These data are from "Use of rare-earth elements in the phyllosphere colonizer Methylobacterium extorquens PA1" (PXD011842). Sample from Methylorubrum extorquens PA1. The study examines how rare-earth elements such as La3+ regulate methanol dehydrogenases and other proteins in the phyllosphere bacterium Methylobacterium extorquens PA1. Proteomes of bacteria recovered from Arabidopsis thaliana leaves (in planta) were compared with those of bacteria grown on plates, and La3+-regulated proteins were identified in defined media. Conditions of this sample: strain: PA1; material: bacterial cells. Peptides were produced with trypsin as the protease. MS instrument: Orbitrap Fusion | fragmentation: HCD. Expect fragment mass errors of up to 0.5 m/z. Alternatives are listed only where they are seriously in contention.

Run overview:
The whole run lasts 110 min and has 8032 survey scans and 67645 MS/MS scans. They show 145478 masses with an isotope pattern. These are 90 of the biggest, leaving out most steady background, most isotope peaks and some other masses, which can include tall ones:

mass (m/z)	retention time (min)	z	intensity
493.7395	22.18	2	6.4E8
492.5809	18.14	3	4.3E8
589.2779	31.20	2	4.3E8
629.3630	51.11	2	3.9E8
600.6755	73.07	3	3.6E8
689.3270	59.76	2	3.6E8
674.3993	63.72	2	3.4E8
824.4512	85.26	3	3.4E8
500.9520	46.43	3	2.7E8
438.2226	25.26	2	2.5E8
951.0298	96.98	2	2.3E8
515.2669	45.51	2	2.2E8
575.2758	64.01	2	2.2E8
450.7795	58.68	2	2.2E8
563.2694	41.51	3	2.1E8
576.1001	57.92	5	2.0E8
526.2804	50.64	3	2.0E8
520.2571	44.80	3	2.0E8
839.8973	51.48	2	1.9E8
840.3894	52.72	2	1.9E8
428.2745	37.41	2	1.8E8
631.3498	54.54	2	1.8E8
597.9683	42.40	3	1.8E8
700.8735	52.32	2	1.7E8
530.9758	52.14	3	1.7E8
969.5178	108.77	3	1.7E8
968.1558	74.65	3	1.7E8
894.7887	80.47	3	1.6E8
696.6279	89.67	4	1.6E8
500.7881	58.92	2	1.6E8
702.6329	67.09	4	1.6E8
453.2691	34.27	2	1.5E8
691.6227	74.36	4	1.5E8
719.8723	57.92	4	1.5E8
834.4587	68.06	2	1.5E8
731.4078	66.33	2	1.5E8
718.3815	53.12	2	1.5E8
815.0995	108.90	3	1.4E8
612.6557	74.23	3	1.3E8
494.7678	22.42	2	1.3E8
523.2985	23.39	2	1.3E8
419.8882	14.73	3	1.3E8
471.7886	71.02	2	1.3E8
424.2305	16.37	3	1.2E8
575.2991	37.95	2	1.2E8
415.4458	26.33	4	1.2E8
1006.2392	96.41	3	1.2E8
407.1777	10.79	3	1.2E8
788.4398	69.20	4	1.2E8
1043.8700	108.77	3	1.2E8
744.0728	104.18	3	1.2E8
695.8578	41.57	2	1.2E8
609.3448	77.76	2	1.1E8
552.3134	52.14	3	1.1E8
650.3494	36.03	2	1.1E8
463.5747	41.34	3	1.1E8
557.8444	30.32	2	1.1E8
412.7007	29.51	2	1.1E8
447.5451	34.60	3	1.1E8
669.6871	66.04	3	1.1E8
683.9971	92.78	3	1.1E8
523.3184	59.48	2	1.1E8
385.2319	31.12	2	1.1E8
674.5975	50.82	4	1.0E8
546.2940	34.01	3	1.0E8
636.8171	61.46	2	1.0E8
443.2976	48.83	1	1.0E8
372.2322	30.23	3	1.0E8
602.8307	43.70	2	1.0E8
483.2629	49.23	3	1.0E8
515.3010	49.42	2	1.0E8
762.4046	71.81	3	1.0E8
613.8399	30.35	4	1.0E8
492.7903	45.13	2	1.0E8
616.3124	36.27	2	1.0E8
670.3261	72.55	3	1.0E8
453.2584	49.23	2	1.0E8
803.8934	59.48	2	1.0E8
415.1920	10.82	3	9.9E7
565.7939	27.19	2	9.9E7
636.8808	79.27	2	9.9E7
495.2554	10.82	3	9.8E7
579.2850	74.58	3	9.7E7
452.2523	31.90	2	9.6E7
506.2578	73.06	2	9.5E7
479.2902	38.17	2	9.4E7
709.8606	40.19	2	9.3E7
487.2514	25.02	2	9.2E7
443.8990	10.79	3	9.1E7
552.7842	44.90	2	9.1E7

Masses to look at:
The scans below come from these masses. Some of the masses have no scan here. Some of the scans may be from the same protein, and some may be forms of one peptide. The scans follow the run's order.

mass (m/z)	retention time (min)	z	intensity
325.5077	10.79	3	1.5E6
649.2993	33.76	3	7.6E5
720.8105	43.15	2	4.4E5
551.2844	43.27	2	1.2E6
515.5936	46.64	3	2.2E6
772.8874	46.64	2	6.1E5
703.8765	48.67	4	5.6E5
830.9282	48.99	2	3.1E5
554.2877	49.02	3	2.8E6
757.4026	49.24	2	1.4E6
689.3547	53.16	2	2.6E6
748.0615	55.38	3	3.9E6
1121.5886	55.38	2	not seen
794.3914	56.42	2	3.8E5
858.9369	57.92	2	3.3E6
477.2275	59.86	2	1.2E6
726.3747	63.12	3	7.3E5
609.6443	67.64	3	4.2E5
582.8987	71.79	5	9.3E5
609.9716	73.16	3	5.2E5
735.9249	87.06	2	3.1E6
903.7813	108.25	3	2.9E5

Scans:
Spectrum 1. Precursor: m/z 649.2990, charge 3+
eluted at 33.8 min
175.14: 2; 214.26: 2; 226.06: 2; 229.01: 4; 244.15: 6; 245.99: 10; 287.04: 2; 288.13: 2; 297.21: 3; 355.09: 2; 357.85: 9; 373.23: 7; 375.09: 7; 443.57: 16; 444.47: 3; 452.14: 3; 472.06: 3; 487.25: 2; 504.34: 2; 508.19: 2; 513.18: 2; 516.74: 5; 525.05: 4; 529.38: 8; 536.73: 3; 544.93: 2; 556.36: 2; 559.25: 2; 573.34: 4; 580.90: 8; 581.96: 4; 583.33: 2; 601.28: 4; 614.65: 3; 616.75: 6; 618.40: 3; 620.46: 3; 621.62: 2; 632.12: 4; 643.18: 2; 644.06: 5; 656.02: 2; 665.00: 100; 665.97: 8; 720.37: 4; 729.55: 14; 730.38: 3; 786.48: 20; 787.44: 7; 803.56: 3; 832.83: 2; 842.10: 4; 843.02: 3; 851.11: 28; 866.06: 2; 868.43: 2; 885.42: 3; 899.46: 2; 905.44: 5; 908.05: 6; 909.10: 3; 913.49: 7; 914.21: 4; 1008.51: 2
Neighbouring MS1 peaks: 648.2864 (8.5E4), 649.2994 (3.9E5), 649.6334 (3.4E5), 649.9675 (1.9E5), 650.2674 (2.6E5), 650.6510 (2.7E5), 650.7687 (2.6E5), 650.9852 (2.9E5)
Peptide: MNENEPAGAFPSGDRPTR
Confidence: firm
Alternative assignments: none
Fragment ions: y1 175.14 | b2 245.99 | y3 373.23 | b3 375.09 | y13+++ or y8++ 443.57 | y9++ 516.74 | y4 529.38 | y11++ 580.90 | y13++ 665.00 | y14++ 729.55 | y15++ or b7 786.48 | y16++ 851.11 | y8 885.42 | y17++ 908.05 | b9 914.21

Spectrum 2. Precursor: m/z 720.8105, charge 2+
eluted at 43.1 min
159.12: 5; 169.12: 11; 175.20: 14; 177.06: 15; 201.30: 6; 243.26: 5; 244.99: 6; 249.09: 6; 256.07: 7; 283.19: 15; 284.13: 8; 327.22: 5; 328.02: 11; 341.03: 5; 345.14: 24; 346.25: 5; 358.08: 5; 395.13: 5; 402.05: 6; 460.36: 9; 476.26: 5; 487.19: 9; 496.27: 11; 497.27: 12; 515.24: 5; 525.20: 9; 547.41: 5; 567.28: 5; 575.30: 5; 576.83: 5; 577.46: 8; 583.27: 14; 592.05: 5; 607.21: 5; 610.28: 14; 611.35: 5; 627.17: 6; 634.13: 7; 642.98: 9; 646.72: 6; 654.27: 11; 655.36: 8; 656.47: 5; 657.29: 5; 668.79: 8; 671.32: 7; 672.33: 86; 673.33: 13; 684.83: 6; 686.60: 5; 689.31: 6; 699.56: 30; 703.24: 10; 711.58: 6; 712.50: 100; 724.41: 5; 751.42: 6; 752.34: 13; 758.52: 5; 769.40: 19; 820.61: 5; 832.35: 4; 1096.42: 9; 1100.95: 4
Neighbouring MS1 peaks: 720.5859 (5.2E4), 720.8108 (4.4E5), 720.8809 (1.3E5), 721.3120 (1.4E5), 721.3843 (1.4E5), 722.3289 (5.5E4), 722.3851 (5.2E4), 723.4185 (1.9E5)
Peptide: LEDEPANPDDPASA
Confidence: firm
Alternative assignments: none
Fragment ions: y2-H2O 159.12 | y2 177.06 | b2 243.26 | y4-H2O 327.22 | y4 345.14 | b3 358.08 | y5 460.36 | b4 487.19 | y6 575.30 | y7-H2O 654.27 | y7 672.33 | y7 13C 673.33 | b7-H2O 751.42 | b7-NH3 752.34 | b7 769.40 | b10 1096.42

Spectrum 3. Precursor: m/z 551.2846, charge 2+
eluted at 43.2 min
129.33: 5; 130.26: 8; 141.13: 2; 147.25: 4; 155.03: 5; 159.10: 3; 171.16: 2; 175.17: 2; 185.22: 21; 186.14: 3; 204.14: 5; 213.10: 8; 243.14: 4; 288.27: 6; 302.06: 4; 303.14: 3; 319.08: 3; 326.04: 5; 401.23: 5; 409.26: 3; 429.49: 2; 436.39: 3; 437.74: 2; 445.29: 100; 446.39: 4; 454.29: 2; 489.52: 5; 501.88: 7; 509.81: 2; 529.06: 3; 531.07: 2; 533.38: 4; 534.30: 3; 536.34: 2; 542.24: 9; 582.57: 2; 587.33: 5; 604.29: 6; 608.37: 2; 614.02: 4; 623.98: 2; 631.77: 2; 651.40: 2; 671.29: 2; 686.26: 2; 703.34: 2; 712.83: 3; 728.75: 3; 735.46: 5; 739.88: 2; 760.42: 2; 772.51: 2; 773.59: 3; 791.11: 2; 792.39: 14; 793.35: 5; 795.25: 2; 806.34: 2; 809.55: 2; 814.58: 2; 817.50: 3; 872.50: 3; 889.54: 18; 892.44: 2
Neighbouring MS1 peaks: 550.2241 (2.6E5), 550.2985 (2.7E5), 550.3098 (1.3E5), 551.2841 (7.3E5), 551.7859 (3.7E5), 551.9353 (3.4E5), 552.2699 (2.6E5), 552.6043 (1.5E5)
Peptide: VLPGMDGEVGK
Confidence: firm
Alternative assignments: none
Fragment ions: y1-NH3 130.26 | y1 147.25 | a2 185.22 | y2 204.14 | b2 213.10 | y9++ 445.29 | precursor-H2O++ 542.24 | y6-NH3 587.33 | y6 604.29 | y7 735.46 | y8 792.39 | y8 13C 793.35 | y9-NH3 872.50 | y9 889.54

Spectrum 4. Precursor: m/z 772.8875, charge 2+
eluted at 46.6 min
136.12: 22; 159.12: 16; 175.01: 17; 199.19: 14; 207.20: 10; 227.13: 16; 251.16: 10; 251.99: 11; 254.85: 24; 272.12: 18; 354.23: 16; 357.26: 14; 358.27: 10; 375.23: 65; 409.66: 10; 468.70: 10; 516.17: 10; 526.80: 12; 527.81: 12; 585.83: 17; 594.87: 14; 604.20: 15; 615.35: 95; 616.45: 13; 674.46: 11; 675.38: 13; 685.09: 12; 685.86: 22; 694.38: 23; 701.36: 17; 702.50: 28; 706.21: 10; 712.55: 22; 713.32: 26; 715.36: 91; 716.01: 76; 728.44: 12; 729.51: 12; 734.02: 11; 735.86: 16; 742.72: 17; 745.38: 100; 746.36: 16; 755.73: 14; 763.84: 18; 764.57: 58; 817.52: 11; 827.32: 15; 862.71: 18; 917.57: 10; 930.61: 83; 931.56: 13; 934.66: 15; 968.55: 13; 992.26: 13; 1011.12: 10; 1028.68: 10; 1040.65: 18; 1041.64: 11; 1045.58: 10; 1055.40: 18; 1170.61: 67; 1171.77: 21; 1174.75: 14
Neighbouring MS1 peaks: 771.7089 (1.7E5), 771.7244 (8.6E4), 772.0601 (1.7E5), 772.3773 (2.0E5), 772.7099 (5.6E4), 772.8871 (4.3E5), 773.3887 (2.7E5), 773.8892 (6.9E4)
Peptide: DRVEDLAANADLSR
Confidence: firm
Alternative assignments: none
Fragment ions: y1 175.01 | b2 272.12 | b3-NH3 354.23 | y3-H2O 357.26 | y3 375.23 | b5 615.35 | b5 13C 616.45 | y6 675.38 | y13++ 715.36 | b6 728.44 | precursor-H2O++ 763.84 | y8 817.52 | y9 930.61 | y9 13C 931.56 | y10 1045.58 | b10 1055.40 | b11 1170.61 | b11 13C 1171.77 | y11 1174.75

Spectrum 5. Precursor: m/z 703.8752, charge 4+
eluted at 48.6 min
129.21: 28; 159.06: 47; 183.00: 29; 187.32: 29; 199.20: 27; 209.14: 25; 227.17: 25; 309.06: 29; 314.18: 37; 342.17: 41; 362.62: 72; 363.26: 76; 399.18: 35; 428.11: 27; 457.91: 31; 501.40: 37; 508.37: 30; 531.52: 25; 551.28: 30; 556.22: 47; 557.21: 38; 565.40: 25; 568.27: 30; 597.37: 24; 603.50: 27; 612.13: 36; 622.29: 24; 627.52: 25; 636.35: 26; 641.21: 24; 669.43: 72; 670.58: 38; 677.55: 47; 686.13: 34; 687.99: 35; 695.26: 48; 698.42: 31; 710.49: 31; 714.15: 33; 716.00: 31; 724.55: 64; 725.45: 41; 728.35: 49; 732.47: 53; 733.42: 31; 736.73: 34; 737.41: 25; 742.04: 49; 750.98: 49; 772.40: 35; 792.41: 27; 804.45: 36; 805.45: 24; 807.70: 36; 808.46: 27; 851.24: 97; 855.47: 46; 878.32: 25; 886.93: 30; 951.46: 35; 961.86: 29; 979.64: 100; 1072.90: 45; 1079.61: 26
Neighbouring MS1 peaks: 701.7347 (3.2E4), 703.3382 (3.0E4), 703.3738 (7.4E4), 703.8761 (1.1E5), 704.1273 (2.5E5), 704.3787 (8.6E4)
Peptide: not identified

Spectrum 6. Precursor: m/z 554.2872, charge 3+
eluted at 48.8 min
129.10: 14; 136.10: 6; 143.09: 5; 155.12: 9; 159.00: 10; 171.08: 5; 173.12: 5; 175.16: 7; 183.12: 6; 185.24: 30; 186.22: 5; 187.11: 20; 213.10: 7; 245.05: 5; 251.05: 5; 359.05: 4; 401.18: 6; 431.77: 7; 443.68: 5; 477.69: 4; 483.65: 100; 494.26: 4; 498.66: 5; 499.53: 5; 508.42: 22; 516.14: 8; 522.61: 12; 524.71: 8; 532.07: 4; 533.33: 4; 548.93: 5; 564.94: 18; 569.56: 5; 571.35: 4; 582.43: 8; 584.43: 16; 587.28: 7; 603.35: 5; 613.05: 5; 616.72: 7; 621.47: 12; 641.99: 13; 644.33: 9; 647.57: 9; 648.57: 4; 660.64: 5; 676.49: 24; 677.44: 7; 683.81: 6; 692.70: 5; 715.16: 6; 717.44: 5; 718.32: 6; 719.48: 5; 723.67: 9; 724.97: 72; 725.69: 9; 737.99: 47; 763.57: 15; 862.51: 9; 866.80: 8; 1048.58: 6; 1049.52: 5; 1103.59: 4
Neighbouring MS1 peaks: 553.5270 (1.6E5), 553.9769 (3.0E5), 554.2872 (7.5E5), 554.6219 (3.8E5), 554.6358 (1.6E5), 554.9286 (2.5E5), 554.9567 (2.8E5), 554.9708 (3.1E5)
Compared with scan 3, the neutral mass is about 559.29 Da heavier. Recurring here: that scan's b2. Moved by the same mass, divided by the ion's charge: that scan's y2 to 763.57 (y6 here), y9++ to 724.97 (y13++ here).
Peptide: VLPGMDGEVGKQFQR
Confidence: firm
Alternative assignments: none
Fragment ions: y1 175.16 | a2 185.24 | b2 213.10 | y7++ 431.77 | y13+++ 483.65 | y9++ 524.71 | y10++ 582.43 | y11++ 647.57 | y12++ 676.49 | y13++ 724.97 | y6 763.57 | y7 862.51 | y9 1048.58 | y9 13C 1049.52

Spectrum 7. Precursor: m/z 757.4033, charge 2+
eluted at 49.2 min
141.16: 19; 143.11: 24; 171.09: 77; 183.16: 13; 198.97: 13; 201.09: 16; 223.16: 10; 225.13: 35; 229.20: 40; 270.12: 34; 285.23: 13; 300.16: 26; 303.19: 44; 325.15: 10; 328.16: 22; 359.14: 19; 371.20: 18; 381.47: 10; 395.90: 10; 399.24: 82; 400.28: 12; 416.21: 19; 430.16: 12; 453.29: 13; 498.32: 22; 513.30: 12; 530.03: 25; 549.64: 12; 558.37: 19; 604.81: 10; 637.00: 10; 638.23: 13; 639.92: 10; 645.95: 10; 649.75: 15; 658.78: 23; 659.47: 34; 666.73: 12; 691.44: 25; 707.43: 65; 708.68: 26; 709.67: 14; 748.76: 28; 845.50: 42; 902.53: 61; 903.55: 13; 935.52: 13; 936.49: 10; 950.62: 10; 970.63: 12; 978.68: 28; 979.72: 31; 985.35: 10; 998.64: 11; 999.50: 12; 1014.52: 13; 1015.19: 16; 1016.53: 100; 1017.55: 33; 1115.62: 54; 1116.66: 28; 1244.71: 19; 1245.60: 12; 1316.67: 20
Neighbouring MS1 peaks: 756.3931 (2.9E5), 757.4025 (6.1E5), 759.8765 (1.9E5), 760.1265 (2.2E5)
Peptide: VAVEVNGSVENIGAR
Confidence: firm
Alternative assignments: none
Fragment ions: a2 143.11 | b2 171.09 | y2-NH3 229.20 | b3 270.12 | y3-H2O 285.23 | y3 303.19 | a4 371.20 | b4 399.24 | b4 13C 400.28 | y4 416.21 | b5 498.32 | y5-NH3 513.30 | y11++ 558.37 | y6 659.47 | y8 845.50 | y9 902.53 | y9 13C 903.55 | y10-NH3 999.50 | y10 1016.53 | y10 13C 1017.55 | y11 1115.62 | y11 13C 1116.66 | y12 1244.71 | y12 13C 1245.60

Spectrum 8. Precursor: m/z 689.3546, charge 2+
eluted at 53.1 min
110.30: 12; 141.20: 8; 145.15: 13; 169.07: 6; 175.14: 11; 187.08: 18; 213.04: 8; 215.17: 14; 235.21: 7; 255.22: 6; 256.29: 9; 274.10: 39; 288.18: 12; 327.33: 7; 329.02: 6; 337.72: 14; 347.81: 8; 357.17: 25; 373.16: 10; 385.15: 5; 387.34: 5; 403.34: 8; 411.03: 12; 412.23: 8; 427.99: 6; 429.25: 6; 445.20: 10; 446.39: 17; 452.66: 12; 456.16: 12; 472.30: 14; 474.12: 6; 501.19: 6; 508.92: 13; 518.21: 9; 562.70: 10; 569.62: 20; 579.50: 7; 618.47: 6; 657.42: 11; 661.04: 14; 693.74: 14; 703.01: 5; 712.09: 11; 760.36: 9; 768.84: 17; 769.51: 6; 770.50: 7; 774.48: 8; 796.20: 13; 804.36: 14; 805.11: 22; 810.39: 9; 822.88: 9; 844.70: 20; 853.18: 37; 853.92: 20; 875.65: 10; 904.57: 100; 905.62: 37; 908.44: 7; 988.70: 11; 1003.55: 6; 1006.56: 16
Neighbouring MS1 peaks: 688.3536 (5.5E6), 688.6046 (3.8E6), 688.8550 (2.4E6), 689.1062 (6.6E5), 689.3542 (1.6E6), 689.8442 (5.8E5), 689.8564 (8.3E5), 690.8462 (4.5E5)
Peptide: SGETVPIDAAYVR
Confidence: firm
Alternative assignments: none
Fragment ions: b2 145.15 | y1 175.14 | y2-H2O or b3-H2O 256.29 | b3 or y2 274.10 | y6++ 347.81 | b4-H2O 357.17 | a5 446.39 | b5-H2O 456.16 | b5 474.12 | y5 579.50 | y8 904.57 | y8 13C 905.62 | y9 1003.55

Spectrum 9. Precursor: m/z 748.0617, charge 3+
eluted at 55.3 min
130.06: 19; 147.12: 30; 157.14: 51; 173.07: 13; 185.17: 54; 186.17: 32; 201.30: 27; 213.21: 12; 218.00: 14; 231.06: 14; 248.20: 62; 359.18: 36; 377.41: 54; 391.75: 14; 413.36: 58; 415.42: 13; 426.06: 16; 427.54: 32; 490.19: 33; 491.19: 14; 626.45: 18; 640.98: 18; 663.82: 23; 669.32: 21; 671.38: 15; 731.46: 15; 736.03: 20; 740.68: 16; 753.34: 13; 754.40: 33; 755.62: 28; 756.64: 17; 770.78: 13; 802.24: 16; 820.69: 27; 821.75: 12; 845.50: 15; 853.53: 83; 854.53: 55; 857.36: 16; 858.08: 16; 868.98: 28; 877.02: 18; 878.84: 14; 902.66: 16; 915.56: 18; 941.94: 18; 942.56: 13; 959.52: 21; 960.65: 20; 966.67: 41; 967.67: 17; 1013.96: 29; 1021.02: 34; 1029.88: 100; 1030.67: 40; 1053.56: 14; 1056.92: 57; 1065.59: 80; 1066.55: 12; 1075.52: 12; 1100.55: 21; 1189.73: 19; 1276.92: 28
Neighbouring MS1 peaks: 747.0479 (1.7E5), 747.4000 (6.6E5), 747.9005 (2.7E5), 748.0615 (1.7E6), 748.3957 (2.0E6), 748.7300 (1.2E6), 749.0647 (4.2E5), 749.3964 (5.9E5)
Peptide: IAGAGRVEVISDDGGNQLLETK
Confidence: firm
Alternative assignments: none
Fragment ions: y1-NH3 130.06 | y1 147.12 | a2 157.14 | b2 185.17 | y2 248.20 | y3 377.41 | b9++ 427.54 | y4 490.19 | y4 13C 491.19 | y6 731.46 | y14-H2O++ 736.03 | b8 754.40 | b17++ 820.69 | y7 845.50 | b9 853.53 | b9 13C 854.53 | b18++ 877.02 | y8 902.66 | y9-NH3 942.56 | y9 959.52 | b10 966.67 | b10 13C 967.67 | y20++ 1029.88 | b11 1053.56 | y11 1189.73

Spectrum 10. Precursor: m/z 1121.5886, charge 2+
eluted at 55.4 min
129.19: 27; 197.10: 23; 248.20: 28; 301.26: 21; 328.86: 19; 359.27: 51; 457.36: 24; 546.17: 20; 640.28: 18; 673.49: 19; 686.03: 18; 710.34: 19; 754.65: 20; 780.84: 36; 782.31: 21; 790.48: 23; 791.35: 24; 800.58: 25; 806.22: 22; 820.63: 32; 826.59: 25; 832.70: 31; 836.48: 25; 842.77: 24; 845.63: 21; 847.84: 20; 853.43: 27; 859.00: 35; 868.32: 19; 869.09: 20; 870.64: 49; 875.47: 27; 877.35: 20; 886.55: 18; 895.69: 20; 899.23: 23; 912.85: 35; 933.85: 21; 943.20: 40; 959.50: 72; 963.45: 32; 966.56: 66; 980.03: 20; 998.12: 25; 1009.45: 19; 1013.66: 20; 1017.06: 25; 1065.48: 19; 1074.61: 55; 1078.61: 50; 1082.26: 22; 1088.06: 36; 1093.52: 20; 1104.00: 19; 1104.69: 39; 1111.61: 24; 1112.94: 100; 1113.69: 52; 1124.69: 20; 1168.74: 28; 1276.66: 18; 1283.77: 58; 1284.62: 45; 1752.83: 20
The same neutral mass as scan 9, at another charge and at about the same time. Shared peaks include that scan's b8, b9, b10, b17++, y2, y7 and y9.
Peptide: IAGAGRVEVISDDGGNQLLETK
Confidence: firm
Alternative assignments: none
Fragment ions: y1-H2O 129.19 | y2 248.20 | y3-H2O 359.27 | b8 754.65 | y15-H2O++ 800.58 | b17++ 820.63 | b9-NH3 836.48 | y7 845.63 | b9 853.43 | y16++ 859.00 | y9 959.50 | b10 966.56 | b20++ 998.12 | y21++ 1065.48 | y10 1074.61 | precursor-H2O++ 1112.94 | b12 1168.74 | y12 1276.66 | b13 1283.77 | b13 13C 1284.62 | b18 1752.83

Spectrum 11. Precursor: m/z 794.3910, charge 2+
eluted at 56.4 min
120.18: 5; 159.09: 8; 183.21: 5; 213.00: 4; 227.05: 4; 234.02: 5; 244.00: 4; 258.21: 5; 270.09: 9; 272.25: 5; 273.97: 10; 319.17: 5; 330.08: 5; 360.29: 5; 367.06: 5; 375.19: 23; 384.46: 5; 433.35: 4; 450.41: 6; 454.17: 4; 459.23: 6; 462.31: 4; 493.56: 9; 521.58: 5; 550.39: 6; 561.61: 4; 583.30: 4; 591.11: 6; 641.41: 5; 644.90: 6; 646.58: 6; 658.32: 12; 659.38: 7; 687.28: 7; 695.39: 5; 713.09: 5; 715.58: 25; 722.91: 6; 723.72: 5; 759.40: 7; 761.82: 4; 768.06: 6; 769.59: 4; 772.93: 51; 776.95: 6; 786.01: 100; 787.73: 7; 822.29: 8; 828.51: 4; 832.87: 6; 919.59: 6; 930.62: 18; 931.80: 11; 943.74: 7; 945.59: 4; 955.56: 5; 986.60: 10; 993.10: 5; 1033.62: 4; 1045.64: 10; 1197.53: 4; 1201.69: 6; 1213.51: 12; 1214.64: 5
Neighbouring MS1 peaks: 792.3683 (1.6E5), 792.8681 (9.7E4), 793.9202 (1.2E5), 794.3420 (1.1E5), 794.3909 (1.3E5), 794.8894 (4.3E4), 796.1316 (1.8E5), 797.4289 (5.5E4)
Peptide: no peptide assigned

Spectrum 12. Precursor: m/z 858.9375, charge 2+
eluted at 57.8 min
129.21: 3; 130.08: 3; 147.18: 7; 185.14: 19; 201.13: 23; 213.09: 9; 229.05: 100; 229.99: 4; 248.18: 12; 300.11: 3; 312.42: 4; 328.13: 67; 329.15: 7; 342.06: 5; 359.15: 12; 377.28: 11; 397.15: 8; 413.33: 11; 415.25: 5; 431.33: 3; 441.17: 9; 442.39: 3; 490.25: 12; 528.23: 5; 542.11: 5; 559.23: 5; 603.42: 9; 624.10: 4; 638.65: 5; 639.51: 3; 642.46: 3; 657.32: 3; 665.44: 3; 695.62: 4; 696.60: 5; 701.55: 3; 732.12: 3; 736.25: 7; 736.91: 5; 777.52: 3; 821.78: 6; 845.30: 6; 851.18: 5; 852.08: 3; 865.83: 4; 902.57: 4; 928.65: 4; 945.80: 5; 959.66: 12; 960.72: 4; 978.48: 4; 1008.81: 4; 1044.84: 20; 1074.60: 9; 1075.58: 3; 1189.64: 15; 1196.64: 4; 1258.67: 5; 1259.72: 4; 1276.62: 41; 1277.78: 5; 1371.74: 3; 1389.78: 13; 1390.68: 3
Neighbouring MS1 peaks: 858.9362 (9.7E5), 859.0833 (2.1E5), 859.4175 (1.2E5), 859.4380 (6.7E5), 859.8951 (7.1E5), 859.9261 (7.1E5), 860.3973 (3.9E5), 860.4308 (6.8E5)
Compared with scan 10, the neutral mass is about 525.30 Da lighter. Shared peaks include that scan's y2, y9, y10 and y12. Shifted by that mass: scan 10's b8 to 229.05 (b2 here), b9 to 328.13 (b3 here), b10 to 441.17 (b4 here).
Peptide: VEVISDDGGNQLLETK
Confidence: firm
Alternative assignments: none
Fragment ions: y1-H2O 129.21 | y1 147.18 | a2 201.13 | b2 229.05 | y2 248.18 | a3 300.11 | b3 328.13 | y3-H2O 359.15 | y3 377.28 | a4 413.33 | b4 441.17 | y4 490.25 | b5 528.23 | y5 603.42 | y13++ 695.62 | y8 902.57 | y9 959.66 | y9 13C 960.72 | y10 1074.60 | y10 13C 1075.58 | y11 1189.64 | y12-H2O 1258.67 | y12 1276.62 | y12 13C 1277.78 | y13-H2O 1371.74 | y13 1389.78 | y13 13C 1390.68

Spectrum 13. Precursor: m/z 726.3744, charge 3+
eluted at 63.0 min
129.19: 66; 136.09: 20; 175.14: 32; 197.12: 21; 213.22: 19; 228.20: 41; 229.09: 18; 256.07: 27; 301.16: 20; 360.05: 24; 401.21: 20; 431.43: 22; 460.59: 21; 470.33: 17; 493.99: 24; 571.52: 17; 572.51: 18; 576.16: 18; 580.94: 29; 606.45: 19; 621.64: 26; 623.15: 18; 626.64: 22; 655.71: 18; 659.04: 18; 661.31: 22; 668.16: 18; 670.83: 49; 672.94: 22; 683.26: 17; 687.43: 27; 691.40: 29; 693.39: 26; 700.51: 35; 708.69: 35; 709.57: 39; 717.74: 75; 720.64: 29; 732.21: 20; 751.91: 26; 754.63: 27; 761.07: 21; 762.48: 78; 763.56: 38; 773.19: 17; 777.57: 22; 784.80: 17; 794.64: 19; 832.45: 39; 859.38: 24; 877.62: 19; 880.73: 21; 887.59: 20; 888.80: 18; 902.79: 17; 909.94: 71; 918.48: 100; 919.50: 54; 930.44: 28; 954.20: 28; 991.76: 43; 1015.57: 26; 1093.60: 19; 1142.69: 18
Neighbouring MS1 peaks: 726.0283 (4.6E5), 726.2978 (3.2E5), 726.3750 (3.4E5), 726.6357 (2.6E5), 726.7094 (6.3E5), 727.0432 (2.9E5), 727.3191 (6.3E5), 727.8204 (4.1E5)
Peptide: VPYTEGLGLETVGVATDDKGR
Confidence: firm
Alternative assignments: none
Fragment ions: imm. Y 136.09 | y1 175.14 | b2 197.12 | y8++ 431.43 | b11++ 580.94 | b13++ 659.04 | y19+++ 661.31 | y6 691.40 | b14++ 708.69 | y14++ 709.57 | precursor-H2O+++ 720.64 | y7 762.48 | y7 13C 763.56 | y16++ or b16++ 794.64 | y18++ or b18++ 909.94 | y9 918.48 | y9 13C 919.50 | b9 930.44

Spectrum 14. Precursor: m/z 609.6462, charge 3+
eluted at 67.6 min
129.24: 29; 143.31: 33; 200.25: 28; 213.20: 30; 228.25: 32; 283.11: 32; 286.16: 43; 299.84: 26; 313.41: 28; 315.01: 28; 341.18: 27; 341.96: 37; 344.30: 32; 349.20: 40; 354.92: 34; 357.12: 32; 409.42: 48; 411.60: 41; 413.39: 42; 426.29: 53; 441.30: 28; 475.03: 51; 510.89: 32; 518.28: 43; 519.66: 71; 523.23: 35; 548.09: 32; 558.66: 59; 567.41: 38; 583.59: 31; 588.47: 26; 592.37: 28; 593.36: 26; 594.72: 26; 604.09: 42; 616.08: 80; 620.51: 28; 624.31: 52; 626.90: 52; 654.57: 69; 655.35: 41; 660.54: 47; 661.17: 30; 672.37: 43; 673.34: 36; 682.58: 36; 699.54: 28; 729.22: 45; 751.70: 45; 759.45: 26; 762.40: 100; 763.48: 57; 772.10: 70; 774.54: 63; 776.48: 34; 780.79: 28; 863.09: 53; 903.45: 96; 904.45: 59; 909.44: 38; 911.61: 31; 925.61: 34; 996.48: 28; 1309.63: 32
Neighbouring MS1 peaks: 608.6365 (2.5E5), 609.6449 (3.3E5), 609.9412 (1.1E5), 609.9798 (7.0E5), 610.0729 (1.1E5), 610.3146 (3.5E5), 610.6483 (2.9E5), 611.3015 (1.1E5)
Peptide: DGIAYNVGKFPFTANGR
Confidence: firm
Alternative assignments: none
Fragment ions: b3 286.16 | b4 357.12 | y5 518.28 | y9++ 519.66 | y10++ 548.09 | y11-H2O++ 588.47 | y12++ 654.57 | y7 762.40 | y7 13C 763.48 | y8 909.44 | b12 1309.63

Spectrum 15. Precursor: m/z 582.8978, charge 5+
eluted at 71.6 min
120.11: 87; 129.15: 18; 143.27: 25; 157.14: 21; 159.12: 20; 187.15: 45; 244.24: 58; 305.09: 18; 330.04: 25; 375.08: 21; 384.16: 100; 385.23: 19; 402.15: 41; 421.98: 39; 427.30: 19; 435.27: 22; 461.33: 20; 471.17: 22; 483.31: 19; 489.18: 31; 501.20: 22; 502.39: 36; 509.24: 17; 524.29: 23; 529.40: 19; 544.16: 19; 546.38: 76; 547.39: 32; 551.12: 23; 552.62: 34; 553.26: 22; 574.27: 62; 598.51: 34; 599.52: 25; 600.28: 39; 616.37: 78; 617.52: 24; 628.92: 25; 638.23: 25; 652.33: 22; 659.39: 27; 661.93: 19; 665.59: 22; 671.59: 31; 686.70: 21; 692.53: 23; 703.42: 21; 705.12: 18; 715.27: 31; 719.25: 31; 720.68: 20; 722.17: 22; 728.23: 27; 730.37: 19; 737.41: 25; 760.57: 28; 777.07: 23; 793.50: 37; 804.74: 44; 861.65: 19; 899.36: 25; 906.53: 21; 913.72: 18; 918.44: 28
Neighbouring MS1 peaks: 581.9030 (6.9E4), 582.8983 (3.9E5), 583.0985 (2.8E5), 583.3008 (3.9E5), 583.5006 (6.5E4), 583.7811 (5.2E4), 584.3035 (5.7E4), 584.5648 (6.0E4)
Peptide: ALLHASEAFEEANKHFSELGIDVGTPK
Confidence: good
Alternative assignments: none
Fragment ions: imm. F 120.11 | y1-H2O 129.15 | a2 157.14 | y2 244.24 | y4 402.15 | b4 435.27 | y5-H2O 483.31 | y5 501.20 | y6 616.37 | y6 13C 617.52 | b18+++ 671.59 | b13++ 692.53 | b8 793.50

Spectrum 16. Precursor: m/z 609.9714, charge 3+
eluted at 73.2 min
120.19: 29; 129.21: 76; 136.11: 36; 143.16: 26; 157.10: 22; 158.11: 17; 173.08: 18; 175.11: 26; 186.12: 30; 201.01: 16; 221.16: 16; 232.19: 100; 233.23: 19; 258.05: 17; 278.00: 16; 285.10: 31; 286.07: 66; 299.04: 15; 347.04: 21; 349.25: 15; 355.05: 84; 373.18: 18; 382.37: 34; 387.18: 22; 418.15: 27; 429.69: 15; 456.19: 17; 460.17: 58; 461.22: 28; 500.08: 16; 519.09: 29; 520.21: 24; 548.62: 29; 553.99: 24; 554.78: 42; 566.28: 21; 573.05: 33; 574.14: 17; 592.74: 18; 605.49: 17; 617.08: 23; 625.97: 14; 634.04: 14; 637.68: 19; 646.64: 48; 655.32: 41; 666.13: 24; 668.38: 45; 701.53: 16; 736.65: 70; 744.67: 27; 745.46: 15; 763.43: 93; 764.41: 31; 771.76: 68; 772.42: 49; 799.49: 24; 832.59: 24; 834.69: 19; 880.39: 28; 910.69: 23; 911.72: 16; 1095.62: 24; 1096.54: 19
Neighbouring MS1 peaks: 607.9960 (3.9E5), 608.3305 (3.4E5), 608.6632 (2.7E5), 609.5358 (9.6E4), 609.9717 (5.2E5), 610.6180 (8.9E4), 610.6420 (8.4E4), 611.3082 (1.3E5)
Peptide: DGIAYNVGKFPFTAN[Deamidated]GR
Confidence: firm
Alternative assignments: none
Fragment ions: imm. F 120.19 | imm. Y 136.11 | y1-H2O 157.10 | b2 173.08 | y1 175.11 | y2 232.19 | a3 258.05 | b3 286.07 | y3 or y9+++ 347.04 | y7++ 382.37 | y4 418.15 | y8++ 456.19 | b9++ 460.17 | y5 519.09 | y10++ 548.62 | b12++ or y12++ 655.32 | y6 666.13 | y13++ 736.65 | y7 763.43 | y7 13C 764.41 | y14++ 771.76 | y10 1095.62 | y10 13C 1096.54

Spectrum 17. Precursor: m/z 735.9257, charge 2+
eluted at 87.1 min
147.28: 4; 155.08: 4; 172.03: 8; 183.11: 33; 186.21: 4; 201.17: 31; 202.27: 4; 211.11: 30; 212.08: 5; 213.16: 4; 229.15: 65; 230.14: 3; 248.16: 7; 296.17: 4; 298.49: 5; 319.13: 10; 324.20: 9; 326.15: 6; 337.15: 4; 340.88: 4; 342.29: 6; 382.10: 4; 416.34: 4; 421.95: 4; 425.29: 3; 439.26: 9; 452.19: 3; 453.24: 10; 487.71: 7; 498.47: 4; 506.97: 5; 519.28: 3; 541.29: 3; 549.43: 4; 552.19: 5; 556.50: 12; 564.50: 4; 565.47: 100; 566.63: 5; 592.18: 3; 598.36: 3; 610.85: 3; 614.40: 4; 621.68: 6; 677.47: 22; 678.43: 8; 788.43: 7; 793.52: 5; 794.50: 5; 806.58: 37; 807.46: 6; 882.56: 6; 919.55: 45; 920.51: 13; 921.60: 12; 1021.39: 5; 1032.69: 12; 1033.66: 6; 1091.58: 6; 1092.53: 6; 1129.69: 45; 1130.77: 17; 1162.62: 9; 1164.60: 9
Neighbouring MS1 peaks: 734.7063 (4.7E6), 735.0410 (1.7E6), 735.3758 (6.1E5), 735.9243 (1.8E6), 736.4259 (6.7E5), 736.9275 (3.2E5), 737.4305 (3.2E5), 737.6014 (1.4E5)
Peptide: DLLPLIEGTTVATK
Confidence: firm
Alternative assignments: none
Fragment ions: y1 147.28 | a2 201.17 | b2-H2O 211.11 | b2 229.15 | y2 248.16 | y3 319.13 | b3-H2O 324.20 | b3 342.29 | b4 439.26 | y5 519.28 | y11-H2O++ 556.50 | y11++ 565.47 | y7 677.47 | y7 13C 678.43 | y8-H2O 788.43 | b7 794.50 | y8 806.58 | y8 13C 807.46 | y9 919.55 | y9 13C 920.51 | y10 1032.69 | y10 13C 1033.66 | y11 1129.69 | y11 13C 1130.77

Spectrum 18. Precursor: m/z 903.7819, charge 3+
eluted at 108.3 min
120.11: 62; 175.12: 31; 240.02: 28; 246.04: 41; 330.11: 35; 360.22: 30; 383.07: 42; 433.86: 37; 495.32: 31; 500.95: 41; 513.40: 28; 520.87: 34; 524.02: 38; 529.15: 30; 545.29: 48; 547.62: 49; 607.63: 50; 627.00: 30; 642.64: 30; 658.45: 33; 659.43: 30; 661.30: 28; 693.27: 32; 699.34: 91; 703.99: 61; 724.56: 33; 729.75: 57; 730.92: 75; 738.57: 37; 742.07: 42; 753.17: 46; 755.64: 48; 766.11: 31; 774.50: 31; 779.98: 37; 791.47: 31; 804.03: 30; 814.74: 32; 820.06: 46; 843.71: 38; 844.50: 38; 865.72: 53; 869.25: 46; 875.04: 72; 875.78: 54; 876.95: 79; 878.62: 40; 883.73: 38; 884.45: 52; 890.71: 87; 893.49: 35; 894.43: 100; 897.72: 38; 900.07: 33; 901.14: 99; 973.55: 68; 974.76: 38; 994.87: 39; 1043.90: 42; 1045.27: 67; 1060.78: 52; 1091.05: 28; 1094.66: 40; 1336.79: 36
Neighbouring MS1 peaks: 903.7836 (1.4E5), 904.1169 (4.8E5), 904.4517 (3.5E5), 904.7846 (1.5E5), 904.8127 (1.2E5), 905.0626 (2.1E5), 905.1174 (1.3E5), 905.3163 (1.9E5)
Peptide: QTVALMETEGVTLDFTEDAIDALAR
Confidence: good
Alternative assignments: none
Fragment ions: imm. F 120.11 | y1 175.12 | b5 513.40 | y10-H2O++ 529.15 | y5 545.29 | y6 658.45 | y7 729.75 | b16++ 869.25 | y9 973.55 | b10 1060.78 | y12 1336.79

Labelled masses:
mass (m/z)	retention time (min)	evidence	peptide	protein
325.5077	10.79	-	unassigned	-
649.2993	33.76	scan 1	MNENEPAGAFPSGDRPTR	Anti-sigma factor (A0A2N9AQ40)
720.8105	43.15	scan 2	LEDEPANPDDPASA	Anti-sigma factor (A0A2N9AQ40)
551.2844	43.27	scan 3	VLPGMDGEVGK	lpd
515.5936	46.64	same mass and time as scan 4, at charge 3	DRVEDLAANADLSR	hslU
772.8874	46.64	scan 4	DRVEDLAANADLSR	hslU
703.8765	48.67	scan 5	unassigned	-
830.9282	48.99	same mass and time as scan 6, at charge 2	VLPGMDGEVGKQFQR	lpd
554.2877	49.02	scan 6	VLPGMDGEVGKQFQR	lpd
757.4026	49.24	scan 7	VAVEVNGSVENIGAR	hslU
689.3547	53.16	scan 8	SGETVPIDAAYVR	hslU
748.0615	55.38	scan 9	IAGAGRVEVISDDGGNQLLETK	lpd
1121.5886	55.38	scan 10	IAGAGRVEVISDDGGNQLLETK	lpd
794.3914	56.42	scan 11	unassigned	-
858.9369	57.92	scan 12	VEVISDDGGNQLLETK	lpd
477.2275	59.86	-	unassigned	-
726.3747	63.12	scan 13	VPYTEGLGLETVGVATDDKGR	lpd
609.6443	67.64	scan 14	DGIAYNVGKFPFTANGR	lpd
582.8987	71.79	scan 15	ALLHASEAFEEANKHFSELGIDVGTPK	lpd
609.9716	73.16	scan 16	DGIAYNVGKFPFTAN[Deamidated]GR	lpd
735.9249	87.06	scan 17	DLLPLIEGTTVATK	hslU
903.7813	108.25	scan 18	QTVALMETEGVTLDFTEDAIDALAR	hslU

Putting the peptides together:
- Scans 1 and 2: 2 peptides of Anti-sigma factor (KEC54_16210, A0A2N9AQ40, Methylorubrum extorquens). These scans cover residues 1-18 and 60-73 of its 73 residues.
- Scans 3, 6, 9, 10, 12, 13, 14, 15 and 16: 7 peptides of Dihydrolipoyl dehydrogenase (lpd, A0A2N9AUD6, Methylorubrum extorquens). These scans cover residues 51-77, 116-137, 208-222, 275-295 and 371-387 of its 467 residues.
- Scans 4, 7, 8, 17 and 18: 5 peptides of ATP-dependent protease ATPase subunit HslU (hslU, A9W0F3, Methylorubrum extorquens). These scans cover residues 274-287, 348-387 and 408-434 of its 437 residues.